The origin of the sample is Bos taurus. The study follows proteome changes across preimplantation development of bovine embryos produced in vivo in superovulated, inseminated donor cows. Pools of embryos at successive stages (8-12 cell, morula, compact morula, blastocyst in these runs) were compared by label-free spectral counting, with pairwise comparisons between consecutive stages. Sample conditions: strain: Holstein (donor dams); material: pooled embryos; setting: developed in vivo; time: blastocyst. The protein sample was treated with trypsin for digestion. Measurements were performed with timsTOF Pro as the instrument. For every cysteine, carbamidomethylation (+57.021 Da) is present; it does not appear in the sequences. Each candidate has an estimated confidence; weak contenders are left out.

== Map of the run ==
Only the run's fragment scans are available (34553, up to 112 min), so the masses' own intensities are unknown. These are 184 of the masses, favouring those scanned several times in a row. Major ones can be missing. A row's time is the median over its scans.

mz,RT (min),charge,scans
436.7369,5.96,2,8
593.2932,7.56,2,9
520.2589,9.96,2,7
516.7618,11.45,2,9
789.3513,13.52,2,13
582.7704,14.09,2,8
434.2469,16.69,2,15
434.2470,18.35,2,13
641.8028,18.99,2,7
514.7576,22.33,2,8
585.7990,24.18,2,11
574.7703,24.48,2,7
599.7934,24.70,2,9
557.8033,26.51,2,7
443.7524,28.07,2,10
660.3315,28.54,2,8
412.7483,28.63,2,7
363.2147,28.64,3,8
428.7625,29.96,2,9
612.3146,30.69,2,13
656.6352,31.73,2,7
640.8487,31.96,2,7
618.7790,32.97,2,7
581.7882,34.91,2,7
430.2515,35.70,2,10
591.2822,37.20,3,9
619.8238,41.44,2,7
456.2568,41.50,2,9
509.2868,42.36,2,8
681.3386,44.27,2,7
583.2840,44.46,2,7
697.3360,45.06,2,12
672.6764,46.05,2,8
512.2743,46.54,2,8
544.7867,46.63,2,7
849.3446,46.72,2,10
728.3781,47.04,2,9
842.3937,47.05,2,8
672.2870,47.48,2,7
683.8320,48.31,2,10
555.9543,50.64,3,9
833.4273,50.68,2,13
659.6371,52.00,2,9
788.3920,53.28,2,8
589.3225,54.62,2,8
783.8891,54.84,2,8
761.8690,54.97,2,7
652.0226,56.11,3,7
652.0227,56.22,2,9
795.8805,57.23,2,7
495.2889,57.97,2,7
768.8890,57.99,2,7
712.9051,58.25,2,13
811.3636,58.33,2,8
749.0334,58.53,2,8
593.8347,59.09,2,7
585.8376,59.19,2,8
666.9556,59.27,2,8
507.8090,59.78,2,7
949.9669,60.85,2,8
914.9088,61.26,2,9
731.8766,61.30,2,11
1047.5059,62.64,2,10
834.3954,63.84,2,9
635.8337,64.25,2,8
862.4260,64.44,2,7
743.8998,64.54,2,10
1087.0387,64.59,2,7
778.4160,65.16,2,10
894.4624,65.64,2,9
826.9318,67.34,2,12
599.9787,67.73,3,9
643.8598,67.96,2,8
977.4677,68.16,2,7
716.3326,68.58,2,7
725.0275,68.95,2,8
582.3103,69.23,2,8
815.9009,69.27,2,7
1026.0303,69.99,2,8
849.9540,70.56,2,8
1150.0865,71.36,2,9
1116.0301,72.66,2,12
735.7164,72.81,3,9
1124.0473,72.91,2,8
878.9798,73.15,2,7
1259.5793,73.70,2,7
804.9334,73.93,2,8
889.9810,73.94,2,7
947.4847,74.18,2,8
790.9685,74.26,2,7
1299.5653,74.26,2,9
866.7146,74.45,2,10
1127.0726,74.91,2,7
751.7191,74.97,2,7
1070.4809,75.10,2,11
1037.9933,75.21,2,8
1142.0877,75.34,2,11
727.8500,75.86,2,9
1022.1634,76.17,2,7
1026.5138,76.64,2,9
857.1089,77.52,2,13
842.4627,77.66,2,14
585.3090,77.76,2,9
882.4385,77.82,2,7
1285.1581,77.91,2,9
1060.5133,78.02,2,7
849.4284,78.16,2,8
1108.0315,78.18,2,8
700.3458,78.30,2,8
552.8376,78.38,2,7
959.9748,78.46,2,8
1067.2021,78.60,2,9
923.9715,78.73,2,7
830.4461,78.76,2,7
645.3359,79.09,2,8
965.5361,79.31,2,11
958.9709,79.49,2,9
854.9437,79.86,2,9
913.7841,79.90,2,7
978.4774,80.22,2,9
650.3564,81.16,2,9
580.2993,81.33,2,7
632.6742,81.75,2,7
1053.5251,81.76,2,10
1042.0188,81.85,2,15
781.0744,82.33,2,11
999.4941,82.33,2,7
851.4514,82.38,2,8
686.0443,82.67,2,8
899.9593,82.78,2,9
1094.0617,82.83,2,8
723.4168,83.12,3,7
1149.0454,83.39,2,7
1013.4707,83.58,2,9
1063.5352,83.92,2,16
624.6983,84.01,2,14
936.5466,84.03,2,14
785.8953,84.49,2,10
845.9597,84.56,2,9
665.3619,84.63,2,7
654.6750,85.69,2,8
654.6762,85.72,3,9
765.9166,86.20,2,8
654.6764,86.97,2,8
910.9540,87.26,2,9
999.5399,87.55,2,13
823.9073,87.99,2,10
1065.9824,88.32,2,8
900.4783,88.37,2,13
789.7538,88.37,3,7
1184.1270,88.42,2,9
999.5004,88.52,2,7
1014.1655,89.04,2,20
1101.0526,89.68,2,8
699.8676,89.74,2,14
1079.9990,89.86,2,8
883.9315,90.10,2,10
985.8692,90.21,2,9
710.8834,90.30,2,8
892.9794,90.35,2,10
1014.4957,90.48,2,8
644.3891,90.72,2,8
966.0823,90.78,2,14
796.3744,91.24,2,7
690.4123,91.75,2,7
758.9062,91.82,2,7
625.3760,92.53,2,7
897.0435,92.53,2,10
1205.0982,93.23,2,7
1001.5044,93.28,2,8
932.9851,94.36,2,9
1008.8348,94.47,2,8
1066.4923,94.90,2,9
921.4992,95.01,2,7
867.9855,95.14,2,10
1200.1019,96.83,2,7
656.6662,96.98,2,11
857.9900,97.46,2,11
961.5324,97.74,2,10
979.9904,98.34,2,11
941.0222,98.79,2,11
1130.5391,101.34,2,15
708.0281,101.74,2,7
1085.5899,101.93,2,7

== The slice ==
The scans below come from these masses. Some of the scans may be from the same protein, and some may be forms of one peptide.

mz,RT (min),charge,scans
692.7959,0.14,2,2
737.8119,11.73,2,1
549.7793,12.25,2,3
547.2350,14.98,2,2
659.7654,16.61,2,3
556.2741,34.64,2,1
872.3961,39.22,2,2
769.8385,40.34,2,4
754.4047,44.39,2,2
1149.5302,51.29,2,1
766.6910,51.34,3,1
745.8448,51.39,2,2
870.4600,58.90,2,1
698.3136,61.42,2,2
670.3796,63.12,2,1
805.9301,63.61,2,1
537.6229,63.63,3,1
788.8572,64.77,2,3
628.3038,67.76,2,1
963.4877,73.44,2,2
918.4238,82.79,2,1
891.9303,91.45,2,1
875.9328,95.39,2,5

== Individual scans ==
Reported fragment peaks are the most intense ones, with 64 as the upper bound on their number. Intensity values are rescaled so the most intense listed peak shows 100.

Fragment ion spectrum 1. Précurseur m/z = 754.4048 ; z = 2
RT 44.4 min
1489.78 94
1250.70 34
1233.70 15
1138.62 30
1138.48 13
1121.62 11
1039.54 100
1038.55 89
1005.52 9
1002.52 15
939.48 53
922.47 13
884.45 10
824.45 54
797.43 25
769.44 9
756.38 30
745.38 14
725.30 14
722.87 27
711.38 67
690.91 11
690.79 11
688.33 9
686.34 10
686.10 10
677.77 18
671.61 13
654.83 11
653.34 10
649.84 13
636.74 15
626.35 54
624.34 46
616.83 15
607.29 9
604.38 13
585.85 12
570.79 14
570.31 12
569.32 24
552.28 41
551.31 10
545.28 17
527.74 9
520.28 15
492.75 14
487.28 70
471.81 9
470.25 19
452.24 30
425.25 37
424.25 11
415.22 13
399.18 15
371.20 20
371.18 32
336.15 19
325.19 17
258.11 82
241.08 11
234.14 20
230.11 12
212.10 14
Peak identities:
234.14: y2
487.28: y5
624.34: y6
711.38: y7
824.45: y8
939.48: y9
470.25: y9²⁺
1038.55: y10
1250.70: y12
258.11: b2
371.20: b3
569.32: b5
797.43: b7
884.45: b8
922.47: y9-NH3
1233.70: y12-NH3
241.08: b2-NH3
452.24: b4-H2O
551.31: b5-H2O
230.11: a2
769.44: a7
1039.54: y10 M+1
Candidates:
1. EQIVVDLSHPGVSK	confident

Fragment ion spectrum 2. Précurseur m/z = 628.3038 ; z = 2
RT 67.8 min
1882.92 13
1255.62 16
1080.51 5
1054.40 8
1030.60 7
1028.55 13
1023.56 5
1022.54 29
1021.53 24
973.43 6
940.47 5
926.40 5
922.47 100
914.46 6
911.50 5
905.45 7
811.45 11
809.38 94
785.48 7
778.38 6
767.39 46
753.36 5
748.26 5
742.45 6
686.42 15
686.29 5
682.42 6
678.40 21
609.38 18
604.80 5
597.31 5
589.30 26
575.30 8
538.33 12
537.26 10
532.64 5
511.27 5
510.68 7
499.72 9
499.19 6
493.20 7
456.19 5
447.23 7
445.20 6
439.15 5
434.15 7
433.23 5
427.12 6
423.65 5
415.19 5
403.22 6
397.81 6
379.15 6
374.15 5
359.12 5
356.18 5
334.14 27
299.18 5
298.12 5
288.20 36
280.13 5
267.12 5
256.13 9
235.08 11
Peak identities:
288.20: y2
403.22: y3
589.30: y4
809.38: y6
922.47: y7
1021.53: y8
511.27: y8²⁺
235.08: b2
334.14: b3
447.23: b4
905.45: y7-NH3
1022.54: y8 M+1
Candidates:
1. SM(ox)VLGYWDIR	confident

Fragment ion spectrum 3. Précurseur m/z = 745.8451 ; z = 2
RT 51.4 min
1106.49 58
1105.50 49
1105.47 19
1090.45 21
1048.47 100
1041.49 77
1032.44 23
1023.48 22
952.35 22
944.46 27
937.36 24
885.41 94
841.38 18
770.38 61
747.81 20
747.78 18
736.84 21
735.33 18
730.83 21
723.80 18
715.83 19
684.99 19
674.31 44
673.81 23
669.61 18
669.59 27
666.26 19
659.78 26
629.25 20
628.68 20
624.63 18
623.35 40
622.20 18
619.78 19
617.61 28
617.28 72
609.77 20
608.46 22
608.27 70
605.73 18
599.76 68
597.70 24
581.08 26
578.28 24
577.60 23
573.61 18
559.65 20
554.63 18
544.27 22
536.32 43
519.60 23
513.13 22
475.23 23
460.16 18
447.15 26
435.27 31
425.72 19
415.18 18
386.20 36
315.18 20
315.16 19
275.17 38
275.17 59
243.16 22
Peak identities:
435.27: y3
536.32: y4
623.35: y5
770.38: y6
885.41: y7
1048.47: y8
1105.50: y9
617.28: y10²⁺
386.20: b4
1041.49: y9-CH4SO
608.27: y10-H2O²⁺
937.36: b9-H2O
736.84: parent-H2O²⁺
Candidates:
1. SGLQGYDM(ox)STFIR	confident

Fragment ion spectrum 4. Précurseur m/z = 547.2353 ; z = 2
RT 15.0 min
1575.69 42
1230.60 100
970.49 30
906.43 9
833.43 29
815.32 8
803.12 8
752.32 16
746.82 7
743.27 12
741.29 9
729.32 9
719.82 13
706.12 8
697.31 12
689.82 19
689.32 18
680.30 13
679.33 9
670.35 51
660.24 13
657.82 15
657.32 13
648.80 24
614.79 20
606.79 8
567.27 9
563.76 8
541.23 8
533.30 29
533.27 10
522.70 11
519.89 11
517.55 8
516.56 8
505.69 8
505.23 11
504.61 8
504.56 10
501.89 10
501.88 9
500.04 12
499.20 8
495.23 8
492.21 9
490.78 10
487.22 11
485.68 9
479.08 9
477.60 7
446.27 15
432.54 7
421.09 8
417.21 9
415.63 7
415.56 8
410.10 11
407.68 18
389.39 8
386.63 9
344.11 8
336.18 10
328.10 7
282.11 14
Peak identities:
487.22: b5
Candidates:
1. SVQDGSQCGR	doubtful

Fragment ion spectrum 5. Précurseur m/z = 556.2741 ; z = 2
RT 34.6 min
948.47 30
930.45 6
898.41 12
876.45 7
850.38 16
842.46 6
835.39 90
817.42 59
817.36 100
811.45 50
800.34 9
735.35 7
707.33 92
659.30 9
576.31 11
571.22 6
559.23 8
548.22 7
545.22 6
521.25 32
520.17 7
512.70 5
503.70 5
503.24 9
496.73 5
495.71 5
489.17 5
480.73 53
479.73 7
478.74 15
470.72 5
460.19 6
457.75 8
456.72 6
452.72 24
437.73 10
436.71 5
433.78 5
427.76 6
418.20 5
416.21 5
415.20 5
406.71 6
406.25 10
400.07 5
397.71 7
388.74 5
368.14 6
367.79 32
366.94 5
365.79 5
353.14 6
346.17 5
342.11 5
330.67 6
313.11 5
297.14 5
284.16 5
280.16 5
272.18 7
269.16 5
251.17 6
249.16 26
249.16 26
Peak identities:
521.25: y5
707.33: y6
835.39: y7
418.20: y7²⁺
948.47: y8
503.24: y5-H2O
930.45: y8-H2O
249.16: a2
Candidates:
1. YLQWDTGTK	confident

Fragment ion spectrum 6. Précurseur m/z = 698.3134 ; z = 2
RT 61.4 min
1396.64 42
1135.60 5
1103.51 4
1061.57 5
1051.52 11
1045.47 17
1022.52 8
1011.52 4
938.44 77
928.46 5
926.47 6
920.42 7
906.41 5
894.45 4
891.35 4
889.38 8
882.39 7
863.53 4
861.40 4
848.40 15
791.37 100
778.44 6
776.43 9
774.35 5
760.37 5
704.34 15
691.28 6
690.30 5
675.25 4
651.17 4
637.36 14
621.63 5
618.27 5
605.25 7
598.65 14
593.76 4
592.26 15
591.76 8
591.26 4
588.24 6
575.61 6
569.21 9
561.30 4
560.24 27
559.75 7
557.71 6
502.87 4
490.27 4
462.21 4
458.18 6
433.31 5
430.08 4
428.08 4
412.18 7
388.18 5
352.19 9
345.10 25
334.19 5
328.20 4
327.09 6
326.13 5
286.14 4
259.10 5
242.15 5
Peak identities:
591.26: y5
704.34: y6
791.37: y7
938.44: y8
1051.52: y9
345.10: b3
458.18: b4
605.25: b5
774.35: y7-NH3
920.42: y8-H2O
327.09: b3-H2O
675.25: b6-NH3
Candidates:
1. DDNLFSLEEEGK	fairly confident

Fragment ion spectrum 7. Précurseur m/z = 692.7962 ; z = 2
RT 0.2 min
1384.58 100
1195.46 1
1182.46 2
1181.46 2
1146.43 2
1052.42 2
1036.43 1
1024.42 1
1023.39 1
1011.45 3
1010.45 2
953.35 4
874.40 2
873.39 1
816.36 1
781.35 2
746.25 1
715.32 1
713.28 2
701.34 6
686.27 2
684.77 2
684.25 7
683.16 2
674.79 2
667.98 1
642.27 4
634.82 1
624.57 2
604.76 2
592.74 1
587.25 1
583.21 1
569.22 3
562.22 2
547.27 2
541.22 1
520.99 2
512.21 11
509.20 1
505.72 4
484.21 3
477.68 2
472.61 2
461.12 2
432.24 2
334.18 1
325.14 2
Peak identities:
432.24: y4
547.27: y5
701.34: y7
816.36: y8
873.39: y9
1010.45: y10
505.72: y10²⁺
642.27: y13²⁺
512.21: b5
569.22: b6
684.25: b7
953.35: b10
1052.42: b11
1181.46: b12
604.76: y12-H2O²⁺
484.21: a5
1024.42: a11
1384.58: parent
1182.46: b12 M+1
Candidates:
1. TGSEHGDGPDVEGK	confident

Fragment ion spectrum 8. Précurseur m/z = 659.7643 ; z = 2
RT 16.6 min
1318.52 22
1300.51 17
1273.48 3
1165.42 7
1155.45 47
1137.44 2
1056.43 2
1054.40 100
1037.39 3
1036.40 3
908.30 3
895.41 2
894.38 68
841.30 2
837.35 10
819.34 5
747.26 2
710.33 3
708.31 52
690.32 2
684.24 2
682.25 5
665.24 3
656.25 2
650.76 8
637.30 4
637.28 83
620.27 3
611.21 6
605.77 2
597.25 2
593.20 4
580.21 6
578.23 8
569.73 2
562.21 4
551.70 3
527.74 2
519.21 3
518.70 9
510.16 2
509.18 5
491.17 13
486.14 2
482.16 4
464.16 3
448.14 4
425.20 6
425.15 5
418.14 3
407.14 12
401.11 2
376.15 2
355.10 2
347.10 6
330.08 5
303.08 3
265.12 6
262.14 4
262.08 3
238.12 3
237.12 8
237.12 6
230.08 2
Peak identities:
262.14: y2
425.20: y3
637.28: y5
708.31: y6
837.35: y7
894.38: y8
1054.40: y9
1155.45: y10
578.23: y10²⁺
265.12: b2
425.15: b3
482.16: b4
611.21: b5
682.25: b6
690.32: y6-H2O
819.34: y7-H2O
1036.40: y9-H2O
1037.39: y9-NH3
518.70: y9-H2O²⁺
1137.44: y10-H2O
569.73: y10-NH3²⁺
407.14: b3-H2O
464.16: b4-H2O
593.20: b5-H2O
237.12: a2
650.76: parent-H2O²⁺
1318.52: parent
262.08: internal TC
347.10: internal CGE
491.17: internal PDYD
Candidates:
1. YTCGEAPDYDK	confident

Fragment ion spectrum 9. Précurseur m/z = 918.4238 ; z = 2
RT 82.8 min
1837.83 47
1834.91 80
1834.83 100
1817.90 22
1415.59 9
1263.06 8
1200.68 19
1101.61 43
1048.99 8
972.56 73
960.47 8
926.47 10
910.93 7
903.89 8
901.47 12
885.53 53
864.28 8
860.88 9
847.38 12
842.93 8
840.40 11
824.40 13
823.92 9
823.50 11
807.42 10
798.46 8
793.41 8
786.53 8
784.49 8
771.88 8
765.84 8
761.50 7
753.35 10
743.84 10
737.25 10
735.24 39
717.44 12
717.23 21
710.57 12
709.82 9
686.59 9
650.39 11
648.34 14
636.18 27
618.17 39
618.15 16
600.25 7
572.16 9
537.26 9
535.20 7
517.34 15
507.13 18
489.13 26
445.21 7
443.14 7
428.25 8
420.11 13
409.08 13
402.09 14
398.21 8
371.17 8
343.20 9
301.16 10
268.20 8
Peak identities:
517.34: y5
717.44: y7
885.53: y9
972.56: y10
1101.61: y11
1200.68: y12
823.92: y16²⁺
420.11: b3
507.13: b4
636.18: b5
735.24: b6
864.28: b7
402.09: b3-H2O
443.14: b4-CH4SO
489.13: b4-H2O
618.17: b5-H2O
717.23: b6-H2O
Candidates:
1. (ac)-M(ox)DDSEVESPASILASVK	confident

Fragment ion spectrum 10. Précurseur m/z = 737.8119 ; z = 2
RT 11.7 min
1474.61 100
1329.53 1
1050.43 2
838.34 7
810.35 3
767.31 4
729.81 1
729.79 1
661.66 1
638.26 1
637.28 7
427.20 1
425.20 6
Relative to scan 8, the neutral mass is about 156.10 Da heavier. Shared peaks include scan 8's y3 and y5. Shifted by that mass: that scan's b4 to 638.26 (b5 here), b5 to 767.31 (b6 here), b6 to 838.34 (b7 here).
Peak identities:
425.20: y3
637.28: y5
638.26: b5
767.31: b6
838.34: b7
1050.43: b9
810.35: a7
1474.61: parent
Candidates:
1. RYTCGEAPDYDK	fairly confident

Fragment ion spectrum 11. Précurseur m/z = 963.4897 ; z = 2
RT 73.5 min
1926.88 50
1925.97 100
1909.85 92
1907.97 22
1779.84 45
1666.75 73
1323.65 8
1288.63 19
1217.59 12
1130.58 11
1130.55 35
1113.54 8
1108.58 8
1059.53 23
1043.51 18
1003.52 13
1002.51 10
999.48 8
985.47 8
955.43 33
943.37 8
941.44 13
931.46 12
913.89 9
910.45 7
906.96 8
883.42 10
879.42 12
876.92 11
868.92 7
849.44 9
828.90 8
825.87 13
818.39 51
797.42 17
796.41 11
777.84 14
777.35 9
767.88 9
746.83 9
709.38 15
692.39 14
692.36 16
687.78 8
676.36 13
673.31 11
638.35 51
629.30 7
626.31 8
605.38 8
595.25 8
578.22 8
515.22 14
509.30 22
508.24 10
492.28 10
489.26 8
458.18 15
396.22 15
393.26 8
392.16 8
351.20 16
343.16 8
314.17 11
Peak identities:
818.39: y7
931.46: y8
1002.51: y9
1059.53: y10
1130.58: y11
1217.59: y12
1288.63: y13
396.22: b4
509.30: b5
638.35: b6
709.38: b7
796.41: b8
1108.58: b12
673.31: y6-NH3
985.47: y9-NH3
1113.54: y11-NH3
492.28: b5-NH3
692.36: b7-NH3
849.44: b9-H2O
1925.97: parent
314.17: internal LEA
Candidates:
1. NPAILEASAGAIQNLCAGR	confident

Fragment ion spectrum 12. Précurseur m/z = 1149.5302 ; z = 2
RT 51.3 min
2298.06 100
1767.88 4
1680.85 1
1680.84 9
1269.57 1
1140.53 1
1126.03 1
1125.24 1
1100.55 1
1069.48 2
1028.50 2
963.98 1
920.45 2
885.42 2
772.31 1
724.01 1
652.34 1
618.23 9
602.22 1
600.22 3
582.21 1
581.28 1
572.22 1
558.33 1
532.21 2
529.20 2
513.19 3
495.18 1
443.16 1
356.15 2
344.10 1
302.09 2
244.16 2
Peak identities:
244.16: y2
1100.55: y10
1680.85: y16
1767.88: y17
302.09: b3
618.23: b7
772.31: b9
1069.48: b12
1269.57: b14
513.19: b6-H2O
600.22: b7-H2O
1140.53: parent-H2O²⁺
2298.06: parent
Candidates:
1. DEGASASPGPSLEASQQELAEPK	fairly confident

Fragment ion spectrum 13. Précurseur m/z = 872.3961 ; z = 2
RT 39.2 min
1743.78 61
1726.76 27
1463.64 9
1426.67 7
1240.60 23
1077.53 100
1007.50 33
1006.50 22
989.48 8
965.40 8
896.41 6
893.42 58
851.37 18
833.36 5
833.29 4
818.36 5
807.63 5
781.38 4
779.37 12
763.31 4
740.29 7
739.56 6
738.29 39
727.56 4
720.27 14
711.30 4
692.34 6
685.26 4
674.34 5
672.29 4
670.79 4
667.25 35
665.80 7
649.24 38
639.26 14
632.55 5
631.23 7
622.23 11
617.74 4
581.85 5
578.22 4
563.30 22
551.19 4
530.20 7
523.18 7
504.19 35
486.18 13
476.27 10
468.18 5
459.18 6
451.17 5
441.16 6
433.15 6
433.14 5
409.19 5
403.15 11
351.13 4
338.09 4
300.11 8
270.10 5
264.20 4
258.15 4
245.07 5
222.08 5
Peak identities:
476.27: y4
563.30: y5
692.34: y6
779.37: y7
893.42: y8
1006.50: y9
1077.53: y10
1240.60: y11
1426.67: y13
433.15: b4
504.19: b5
667.25: b6
738.29: b7
851.37: b8
965.40: b9
258.15: y2-H2O
674.34: y6-H2O
989.48: y9-NH3
300.11: b3-H2O
486.18: b5-H2O
649.24: b6-H2O
720.27: b7-H2O
833.36: b8-H2O
639.26: a6
1743.78: parent
245.07: internal ED
Candidates:
1. TSEDAYALNSESSLEK	confident

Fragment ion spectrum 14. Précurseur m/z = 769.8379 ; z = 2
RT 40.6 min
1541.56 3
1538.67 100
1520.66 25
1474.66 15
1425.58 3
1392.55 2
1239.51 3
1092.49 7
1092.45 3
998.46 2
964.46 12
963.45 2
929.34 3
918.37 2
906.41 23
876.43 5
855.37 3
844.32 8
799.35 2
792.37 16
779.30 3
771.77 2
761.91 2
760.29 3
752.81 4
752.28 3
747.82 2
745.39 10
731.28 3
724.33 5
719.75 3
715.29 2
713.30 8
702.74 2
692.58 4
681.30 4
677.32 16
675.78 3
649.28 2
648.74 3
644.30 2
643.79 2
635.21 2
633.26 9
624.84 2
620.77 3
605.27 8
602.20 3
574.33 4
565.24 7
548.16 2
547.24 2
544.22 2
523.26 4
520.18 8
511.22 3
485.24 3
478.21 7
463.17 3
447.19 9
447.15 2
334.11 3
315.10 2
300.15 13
Peak identities:
478.21: y4
565.24: y5
792.37: y7
906.41: y8
1092.49: y9
1239.51: y10
1425.58: y12
713.30: y12²⁺
300.15: b3
447.19: b4
633.26: b5
1392.55: b12
547.24: y5-H2O
675.78: y11-H2O²⁺
681.30: y12-CH4SO²⁺
844.32: b7-NH3
605.27: a5
1538.67: parent
520.18: internal GEM(ox)W
Candidates:
1. LGEM(ox)WNNLSDSEK	confident

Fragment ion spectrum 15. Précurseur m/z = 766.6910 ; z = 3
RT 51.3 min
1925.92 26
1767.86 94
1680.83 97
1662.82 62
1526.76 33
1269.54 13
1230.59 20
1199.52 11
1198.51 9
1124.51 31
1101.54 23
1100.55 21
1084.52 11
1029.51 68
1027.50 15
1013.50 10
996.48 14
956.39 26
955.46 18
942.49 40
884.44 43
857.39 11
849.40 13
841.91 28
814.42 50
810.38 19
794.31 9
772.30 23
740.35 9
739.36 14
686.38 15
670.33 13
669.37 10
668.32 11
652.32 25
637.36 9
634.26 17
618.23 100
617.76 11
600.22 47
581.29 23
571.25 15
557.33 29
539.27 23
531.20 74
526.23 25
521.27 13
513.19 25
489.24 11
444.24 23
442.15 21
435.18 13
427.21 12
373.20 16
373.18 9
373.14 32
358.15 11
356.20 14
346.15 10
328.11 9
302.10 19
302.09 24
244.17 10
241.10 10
The same neutral mass as scan 12, at another charge and at about the same time. Shared peaks include scan 12's b3, b7, b9, b14, y2, y10, y16 and y17.
Peak identities:
244.17: y2
373.20: y3
444.24: y4
557.33: y5
686.38: y6
814.42: y7
942.49: y8
1029.51: y9
1100.55: y10
1526.76: y14
1680.83: y16
1767.86: y17
884.44: y17²⁺
1925.92: y19
1027.50: y21²⁺
302.09: b3
373.14: b4
531.20: b6
618.23: b7
772.30: b9
956.39: b11
1198.51: b13
1269.54: b14
427.21: y4-NH3
1662.82: y16-H2O
442.15: b5-H2O
513.19: b6-H2O
600.22: b7-H2O
581.29: internal PGPSLE
1101.54: y10 M+1
1199.52: b13 M+1
Candidates:
1. DEGASASPGPSLEASQQELAEPK	confident

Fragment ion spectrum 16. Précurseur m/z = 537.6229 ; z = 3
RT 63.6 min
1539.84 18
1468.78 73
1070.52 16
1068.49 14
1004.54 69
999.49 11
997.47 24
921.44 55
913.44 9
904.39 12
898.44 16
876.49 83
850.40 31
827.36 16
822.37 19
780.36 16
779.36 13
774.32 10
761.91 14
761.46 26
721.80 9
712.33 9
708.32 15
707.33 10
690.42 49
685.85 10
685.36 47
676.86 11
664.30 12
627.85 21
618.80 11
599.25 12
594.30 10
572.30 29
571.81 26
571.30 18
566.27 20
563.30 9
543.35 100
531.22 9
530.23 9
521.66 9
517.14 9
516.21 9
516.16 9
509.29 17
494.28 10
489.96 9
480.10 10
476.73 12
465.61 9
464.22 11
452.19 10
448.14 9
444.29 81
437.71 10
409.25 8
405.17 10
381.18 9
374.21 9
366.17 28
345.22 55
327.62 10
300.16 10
Peak identities:
345.22: y3
444.29: y4
543.35: y5
690.42: y6
761.46: y7
876.49: y8
1004.54: y9
571.30: y10²⁺
627.85: y11²⁺
685.36: y12²⁺
1468.78: y13
1539.84: y14
850.40: b8
921.44: b9
1068.49: b10
676.86: y12-NH3²⁺
761.91: y14-NH3²⁺
366.17: internal DLH
Candidates:
1. AAVDLHQDAFVVIGR	confident

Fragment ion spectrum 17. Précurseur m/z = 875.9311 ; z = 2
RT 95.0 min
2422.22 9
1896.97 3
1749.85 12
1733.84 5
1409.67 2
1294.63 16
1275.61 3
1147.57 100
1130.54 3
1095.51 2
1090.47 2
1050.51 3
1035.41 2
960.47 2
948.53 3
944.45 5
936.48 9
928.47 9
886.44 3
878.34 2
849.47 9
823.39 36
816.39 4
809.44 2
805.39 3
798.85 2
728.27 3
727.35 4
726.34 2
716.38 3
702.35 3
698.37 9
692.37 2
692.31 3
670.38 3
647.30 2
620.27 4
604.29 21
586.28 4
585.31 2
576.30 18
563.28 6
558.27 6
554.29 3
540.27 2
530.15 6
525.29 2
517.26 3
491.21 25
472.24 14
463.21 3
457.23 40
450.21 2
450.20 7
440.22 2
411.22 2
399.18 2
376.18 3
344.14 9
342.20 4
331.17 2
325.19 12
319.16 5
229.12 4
Peak identities:
319.16: y3
450.20: y4
563.28: y5
726.34: y6
823.39: y7
936.48: y8
1050.51: y9
1147.57: y10
1294.63: y11
1409.67: y12
229.12: b2
342.20: b3
457.23: b4
604.29: b5
928.47: b8
805.39: y7-H2O
1130.54: y10-NH3
586.28: b5-H2O
576.30: a5
344.14: internal DLD
376.18: internal LDF
491.21: internal DLDF
620.27: internal PYLMD
Candidates:
1. LDLDFPNLPYLMDGK	confident

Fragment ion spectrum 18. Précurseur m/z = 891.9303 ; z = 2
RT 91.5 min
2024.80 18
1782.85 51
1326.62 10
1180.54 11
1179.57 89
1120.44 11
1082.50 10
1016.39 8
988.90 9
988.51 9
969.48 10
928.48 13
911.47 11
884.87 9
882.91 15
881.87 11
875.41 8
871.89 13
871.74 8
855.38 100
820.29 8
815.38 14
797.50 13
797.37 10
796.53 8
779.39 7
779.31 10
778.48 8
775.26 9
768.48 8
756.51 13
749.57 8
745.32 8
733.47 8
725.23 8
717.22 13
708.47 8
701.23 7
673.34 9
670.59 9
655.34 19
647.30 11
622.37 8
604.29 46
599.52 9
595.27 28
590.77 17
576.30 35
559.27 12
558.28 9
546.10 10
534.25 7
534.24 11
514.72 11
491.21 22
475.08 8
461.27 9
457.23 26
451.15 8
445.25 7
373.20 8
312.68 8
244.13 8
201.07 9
Peak identities:
595.27: y5
855.38: y7
1082.50: y9
1179.57: y10
1326.62: y11
457.23: b4
604.29: b5
815.38: b7
928.48: b8
797.37: b7-H2O
576.30: a5
882.91: parent-H2O²⁺
1782.85: parent
Candidates:
1. LDLDFPNLPYLM(diox)DGK	doubtful

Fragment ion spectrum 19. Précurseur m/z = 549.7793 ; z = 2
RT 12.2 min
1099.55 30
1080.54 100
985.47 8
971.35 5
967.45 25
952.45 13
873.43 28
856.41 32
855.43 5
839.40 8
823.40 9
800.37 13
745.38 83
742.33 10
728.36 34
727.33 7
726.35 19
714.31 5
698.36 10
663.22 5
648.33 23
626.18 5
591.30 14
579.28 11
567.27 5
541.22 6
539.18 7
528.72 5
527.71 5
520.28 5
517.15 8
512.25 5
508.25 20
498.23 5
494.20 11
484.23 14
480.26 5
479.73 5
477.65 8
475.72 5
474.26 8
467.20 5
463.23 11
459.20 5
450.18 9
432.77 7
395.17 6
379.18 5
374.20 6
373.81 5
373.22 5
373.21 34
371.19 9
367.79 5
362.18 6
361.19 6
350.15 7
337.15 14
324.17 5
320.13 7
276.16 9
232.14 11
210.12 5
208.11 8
Peak identities:
276.16: y2
373.21: y3
520.28: y4
591.30: y5
728.36: y6
985.47: y8
371.19: b3
508.25: b4
579.28: b5
726.35: b6
823.40: b7
952.45: b8
839.40: y7-H2O
967.45: y8-H2O
484.23: y8-H2O²⁺
698.36: a6
Candidates:
1. LQEHAFPEK	confident

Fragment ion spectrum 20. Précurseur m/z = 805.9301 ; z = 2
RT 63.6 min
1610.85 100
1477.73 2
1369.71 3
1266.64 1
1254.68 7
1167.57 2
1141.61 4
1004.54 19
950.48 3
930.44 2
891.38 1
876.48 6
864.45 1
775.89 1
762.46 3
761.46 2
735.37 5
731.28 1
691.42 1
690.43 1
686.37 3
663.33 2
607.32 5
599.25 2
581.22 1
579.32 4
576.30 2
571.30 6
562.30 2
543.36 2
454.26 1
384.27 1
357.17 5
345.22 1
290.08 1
Same neutral mass as scan 16, at another charge and at about the same time. The peaks in common include scan 16's y3, y5, y6, y7, y8, y9 and y10²⁺.
Peak identities:
345.22: y3
543.36: y5
690.43: y6
761.46: y7
876.48: y8
1004.54: y9
1141.61: y10
571.30: y10²⁺
1254.68: y11
1369.71: y12
357.17: b4
607.32: b6
735.37: b7
1167.57: b11
1266.64: b12
562.30: y10-H2O²⁺
579.32: a6
1610.85: parent
Candidates:
1. AAVDLHQDAFVVIGR	confident

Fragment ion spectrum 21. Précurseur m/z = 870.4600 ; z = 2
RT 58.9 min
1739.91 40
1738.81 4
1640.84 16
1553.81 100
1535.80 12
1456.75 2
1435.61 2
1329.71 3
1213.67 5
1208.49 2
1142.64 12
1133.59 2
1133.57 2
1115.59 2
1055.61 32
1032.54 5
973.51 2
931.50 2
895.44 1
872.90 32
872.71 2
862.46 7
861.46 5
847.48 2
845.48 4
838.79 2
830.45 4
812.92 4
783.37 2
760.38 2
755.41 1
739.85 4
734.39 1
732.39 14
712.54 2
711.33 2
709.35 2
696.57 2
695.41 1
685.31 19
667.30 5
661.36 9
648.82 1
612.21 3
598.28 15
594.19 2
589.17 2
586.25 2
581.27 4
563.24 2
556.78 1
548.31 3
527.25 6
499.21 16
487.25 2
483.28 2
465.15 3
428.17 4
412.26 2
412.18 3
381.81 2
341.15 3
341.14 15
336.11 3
Peak identities:
661.36: y6
732.39: y7
845.48: y8
1055.61: y10
1142.64: y11
1213.67: y12
1456.75: y14
1553.81: y15
1640.84: y16
527.25: b5
598.28: b6
685.31: b7
895.44: b9
1535.80: y15-H2O
667.30: b7-H2O
861.46: parent-H2O²⁺
1739.91: parent
341.14: internal PQD
412.18: internal PQDA
428.17: internal SPQD
499.21: internal PQDAS
Candidates:
1. VSPQDASPLLANGTLTR	confident

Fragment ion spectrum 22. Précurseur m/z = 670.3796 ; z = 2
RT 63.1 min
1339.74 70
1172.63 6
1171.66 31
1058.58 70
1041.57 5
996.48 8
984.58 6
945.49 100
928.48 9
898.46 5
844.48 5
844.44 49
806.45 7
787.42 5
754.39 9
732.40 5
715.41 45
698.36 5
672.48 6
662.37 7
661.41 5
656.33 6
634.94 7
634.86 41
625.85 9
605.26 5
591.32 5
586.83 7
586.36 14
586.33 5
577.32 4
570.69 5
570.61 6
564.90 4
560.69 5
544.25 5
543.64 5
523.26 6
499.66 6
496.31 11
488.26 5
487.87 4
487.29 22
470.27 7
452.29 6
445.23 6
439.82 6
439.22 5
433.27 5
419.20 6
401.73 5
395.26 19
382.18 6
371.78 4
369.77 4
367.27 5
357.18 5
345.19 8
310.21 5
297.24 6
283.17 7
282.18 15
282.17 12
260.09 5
Peak identities:
487.29: y4
586.36: y5
715.41: y6
844.44: y7
945.49: y8
1058.58: y9
1171.66: y10
586.33: y10²⁺
634.86: y11²⁺
282.18: b3
395.26: b4
496.31: b5
754.39: b7
470.27: y4-NH3
698.36: y6-NH3
928.48: y8-NH3
577.32: y10-H2O²⁺
625.85: y11-H2O²⁺
367.27: a4
Candidates:
1. APLLTEEVLQAR	confident

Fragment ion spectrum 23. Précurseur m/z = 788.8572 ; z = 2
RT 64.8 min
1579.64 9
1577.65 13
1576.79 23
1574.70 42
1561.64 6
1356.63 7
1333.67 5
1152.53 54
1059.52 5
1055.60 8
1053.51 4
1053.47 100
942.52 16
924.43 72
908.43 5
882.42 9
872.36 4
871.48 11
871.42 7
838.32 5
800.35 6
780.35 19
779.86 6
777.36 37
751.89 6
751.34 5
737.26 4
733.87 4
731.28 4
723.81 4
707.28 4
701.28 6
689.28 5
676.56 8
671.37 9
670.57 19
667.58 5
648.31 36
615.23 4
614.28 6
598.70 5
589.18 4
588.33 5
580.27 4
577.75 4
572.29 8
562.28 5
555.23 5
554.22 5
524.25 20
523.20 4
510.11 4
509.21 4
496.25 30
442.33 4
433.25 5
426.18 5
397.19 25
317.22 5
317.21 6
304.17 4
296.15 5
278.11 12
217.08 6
Peak identities:
317.22: y3
648.31: y6
777.36: y7
924.43: y8
1053.47: y9
1152.53: y10
1356.63: y12
278.11: b3
524.25: b5
800.35: b7
751.34: y13-H2O²⁺
496.25: a5
779.86: parent-H2O²⁺
780.35: parent-NH3²⁺
217.08: internal ES
Candidates:
1. GYGFVEFESEDVAK	confident

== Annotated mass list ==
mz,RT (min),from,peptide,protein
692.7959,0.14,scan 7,TGSEHGDGPDVEGK,GAGE domain-containing protein (A0A3Q1MN52)
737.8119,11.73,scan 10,RYTCGEAPDYDK,GSTM3
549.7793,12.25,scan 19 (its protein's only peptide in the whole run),LQEHAFPEK,DPPA2 (rests on one peptide)
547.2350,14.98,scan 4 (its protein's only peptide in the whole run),SVQDGSQCGR (only a guess),"KLHL29, if the peptide is right (rests on one peptide)"
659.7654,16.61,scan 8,YTCGEAPDYDK,GSTM3
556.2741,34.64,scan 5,YLQWDTGTK,TRMT10C
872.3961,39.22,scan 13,TSEDAYALNSESSLEK,PES1
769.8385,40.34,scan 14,LGEM(ox)WNNLSDSEK,HMGB3
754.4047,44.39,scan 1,EQIVVDLSHPGVSK,UGDH
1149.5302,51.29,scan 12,DEGASASPGPSLEASQQELAEPK,GAGE domain-containing protein (A0A3Q1MN52)
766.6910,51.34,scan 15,DEGASASPGPSLEASQQELAEPK,GAGE domain-containing protein (A0A3Q1MN52)
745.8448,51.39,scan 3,SGLQGYDM(ox)STFIR,PICALM
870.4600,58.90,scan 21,VSPQDASPLLANGTLTR,CTNND1
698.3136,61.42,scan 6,DDNLFSLEEEGK,EMD
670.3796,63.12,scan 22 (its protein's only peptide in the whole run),APLLTEEVLQAR,POLRMT (rests on one peptide)
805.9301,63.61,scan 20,AAVDLHQDAFVVIGR,PGM3
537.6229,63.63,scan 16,AAVDLHQDAFVVIGR,PGM3
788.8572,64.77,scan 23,GYGFVEFESEDVAK,NIFK
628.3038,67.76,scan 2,SM(ox)VLGYWDIR,GSTM3
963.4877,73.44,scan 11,NPAILEASAGAIQNLCAGR,CTNND1
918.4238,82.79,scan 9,(ac)-M(ox)DDSEVESPASILASVK,CTNND1
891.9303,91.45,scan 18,LDLDFPNLPYLM(diox)DGK (only a guess),"GSTM3, if the peptide is right"
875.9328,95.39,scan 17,LDLDFPNLPYLMDGK,GSTM3

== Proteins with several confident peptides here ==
- Scans 2, 8, 10 and 17: 4 peptides of Glutathione S-transferase (GSTM3, Q2KIV8). These scans cover residues 6-15, 36-47 and 57-71 of its 225 residues. Scan 18 may belong here too.
- Scans 7, 12 and 15: 2 peptides of GAGE domain-containing protein (LOC100848555, A0A3Q1MN52). These scans cover residues 54-90 of its 110 residues.
- Scans 9, 11 and 21: 3 peptides of Catenin delta 1 (CTNND1, A0ABI0NUK1). These scans cover residues 1-17, 46-62 and 671-689 of its 983 residues.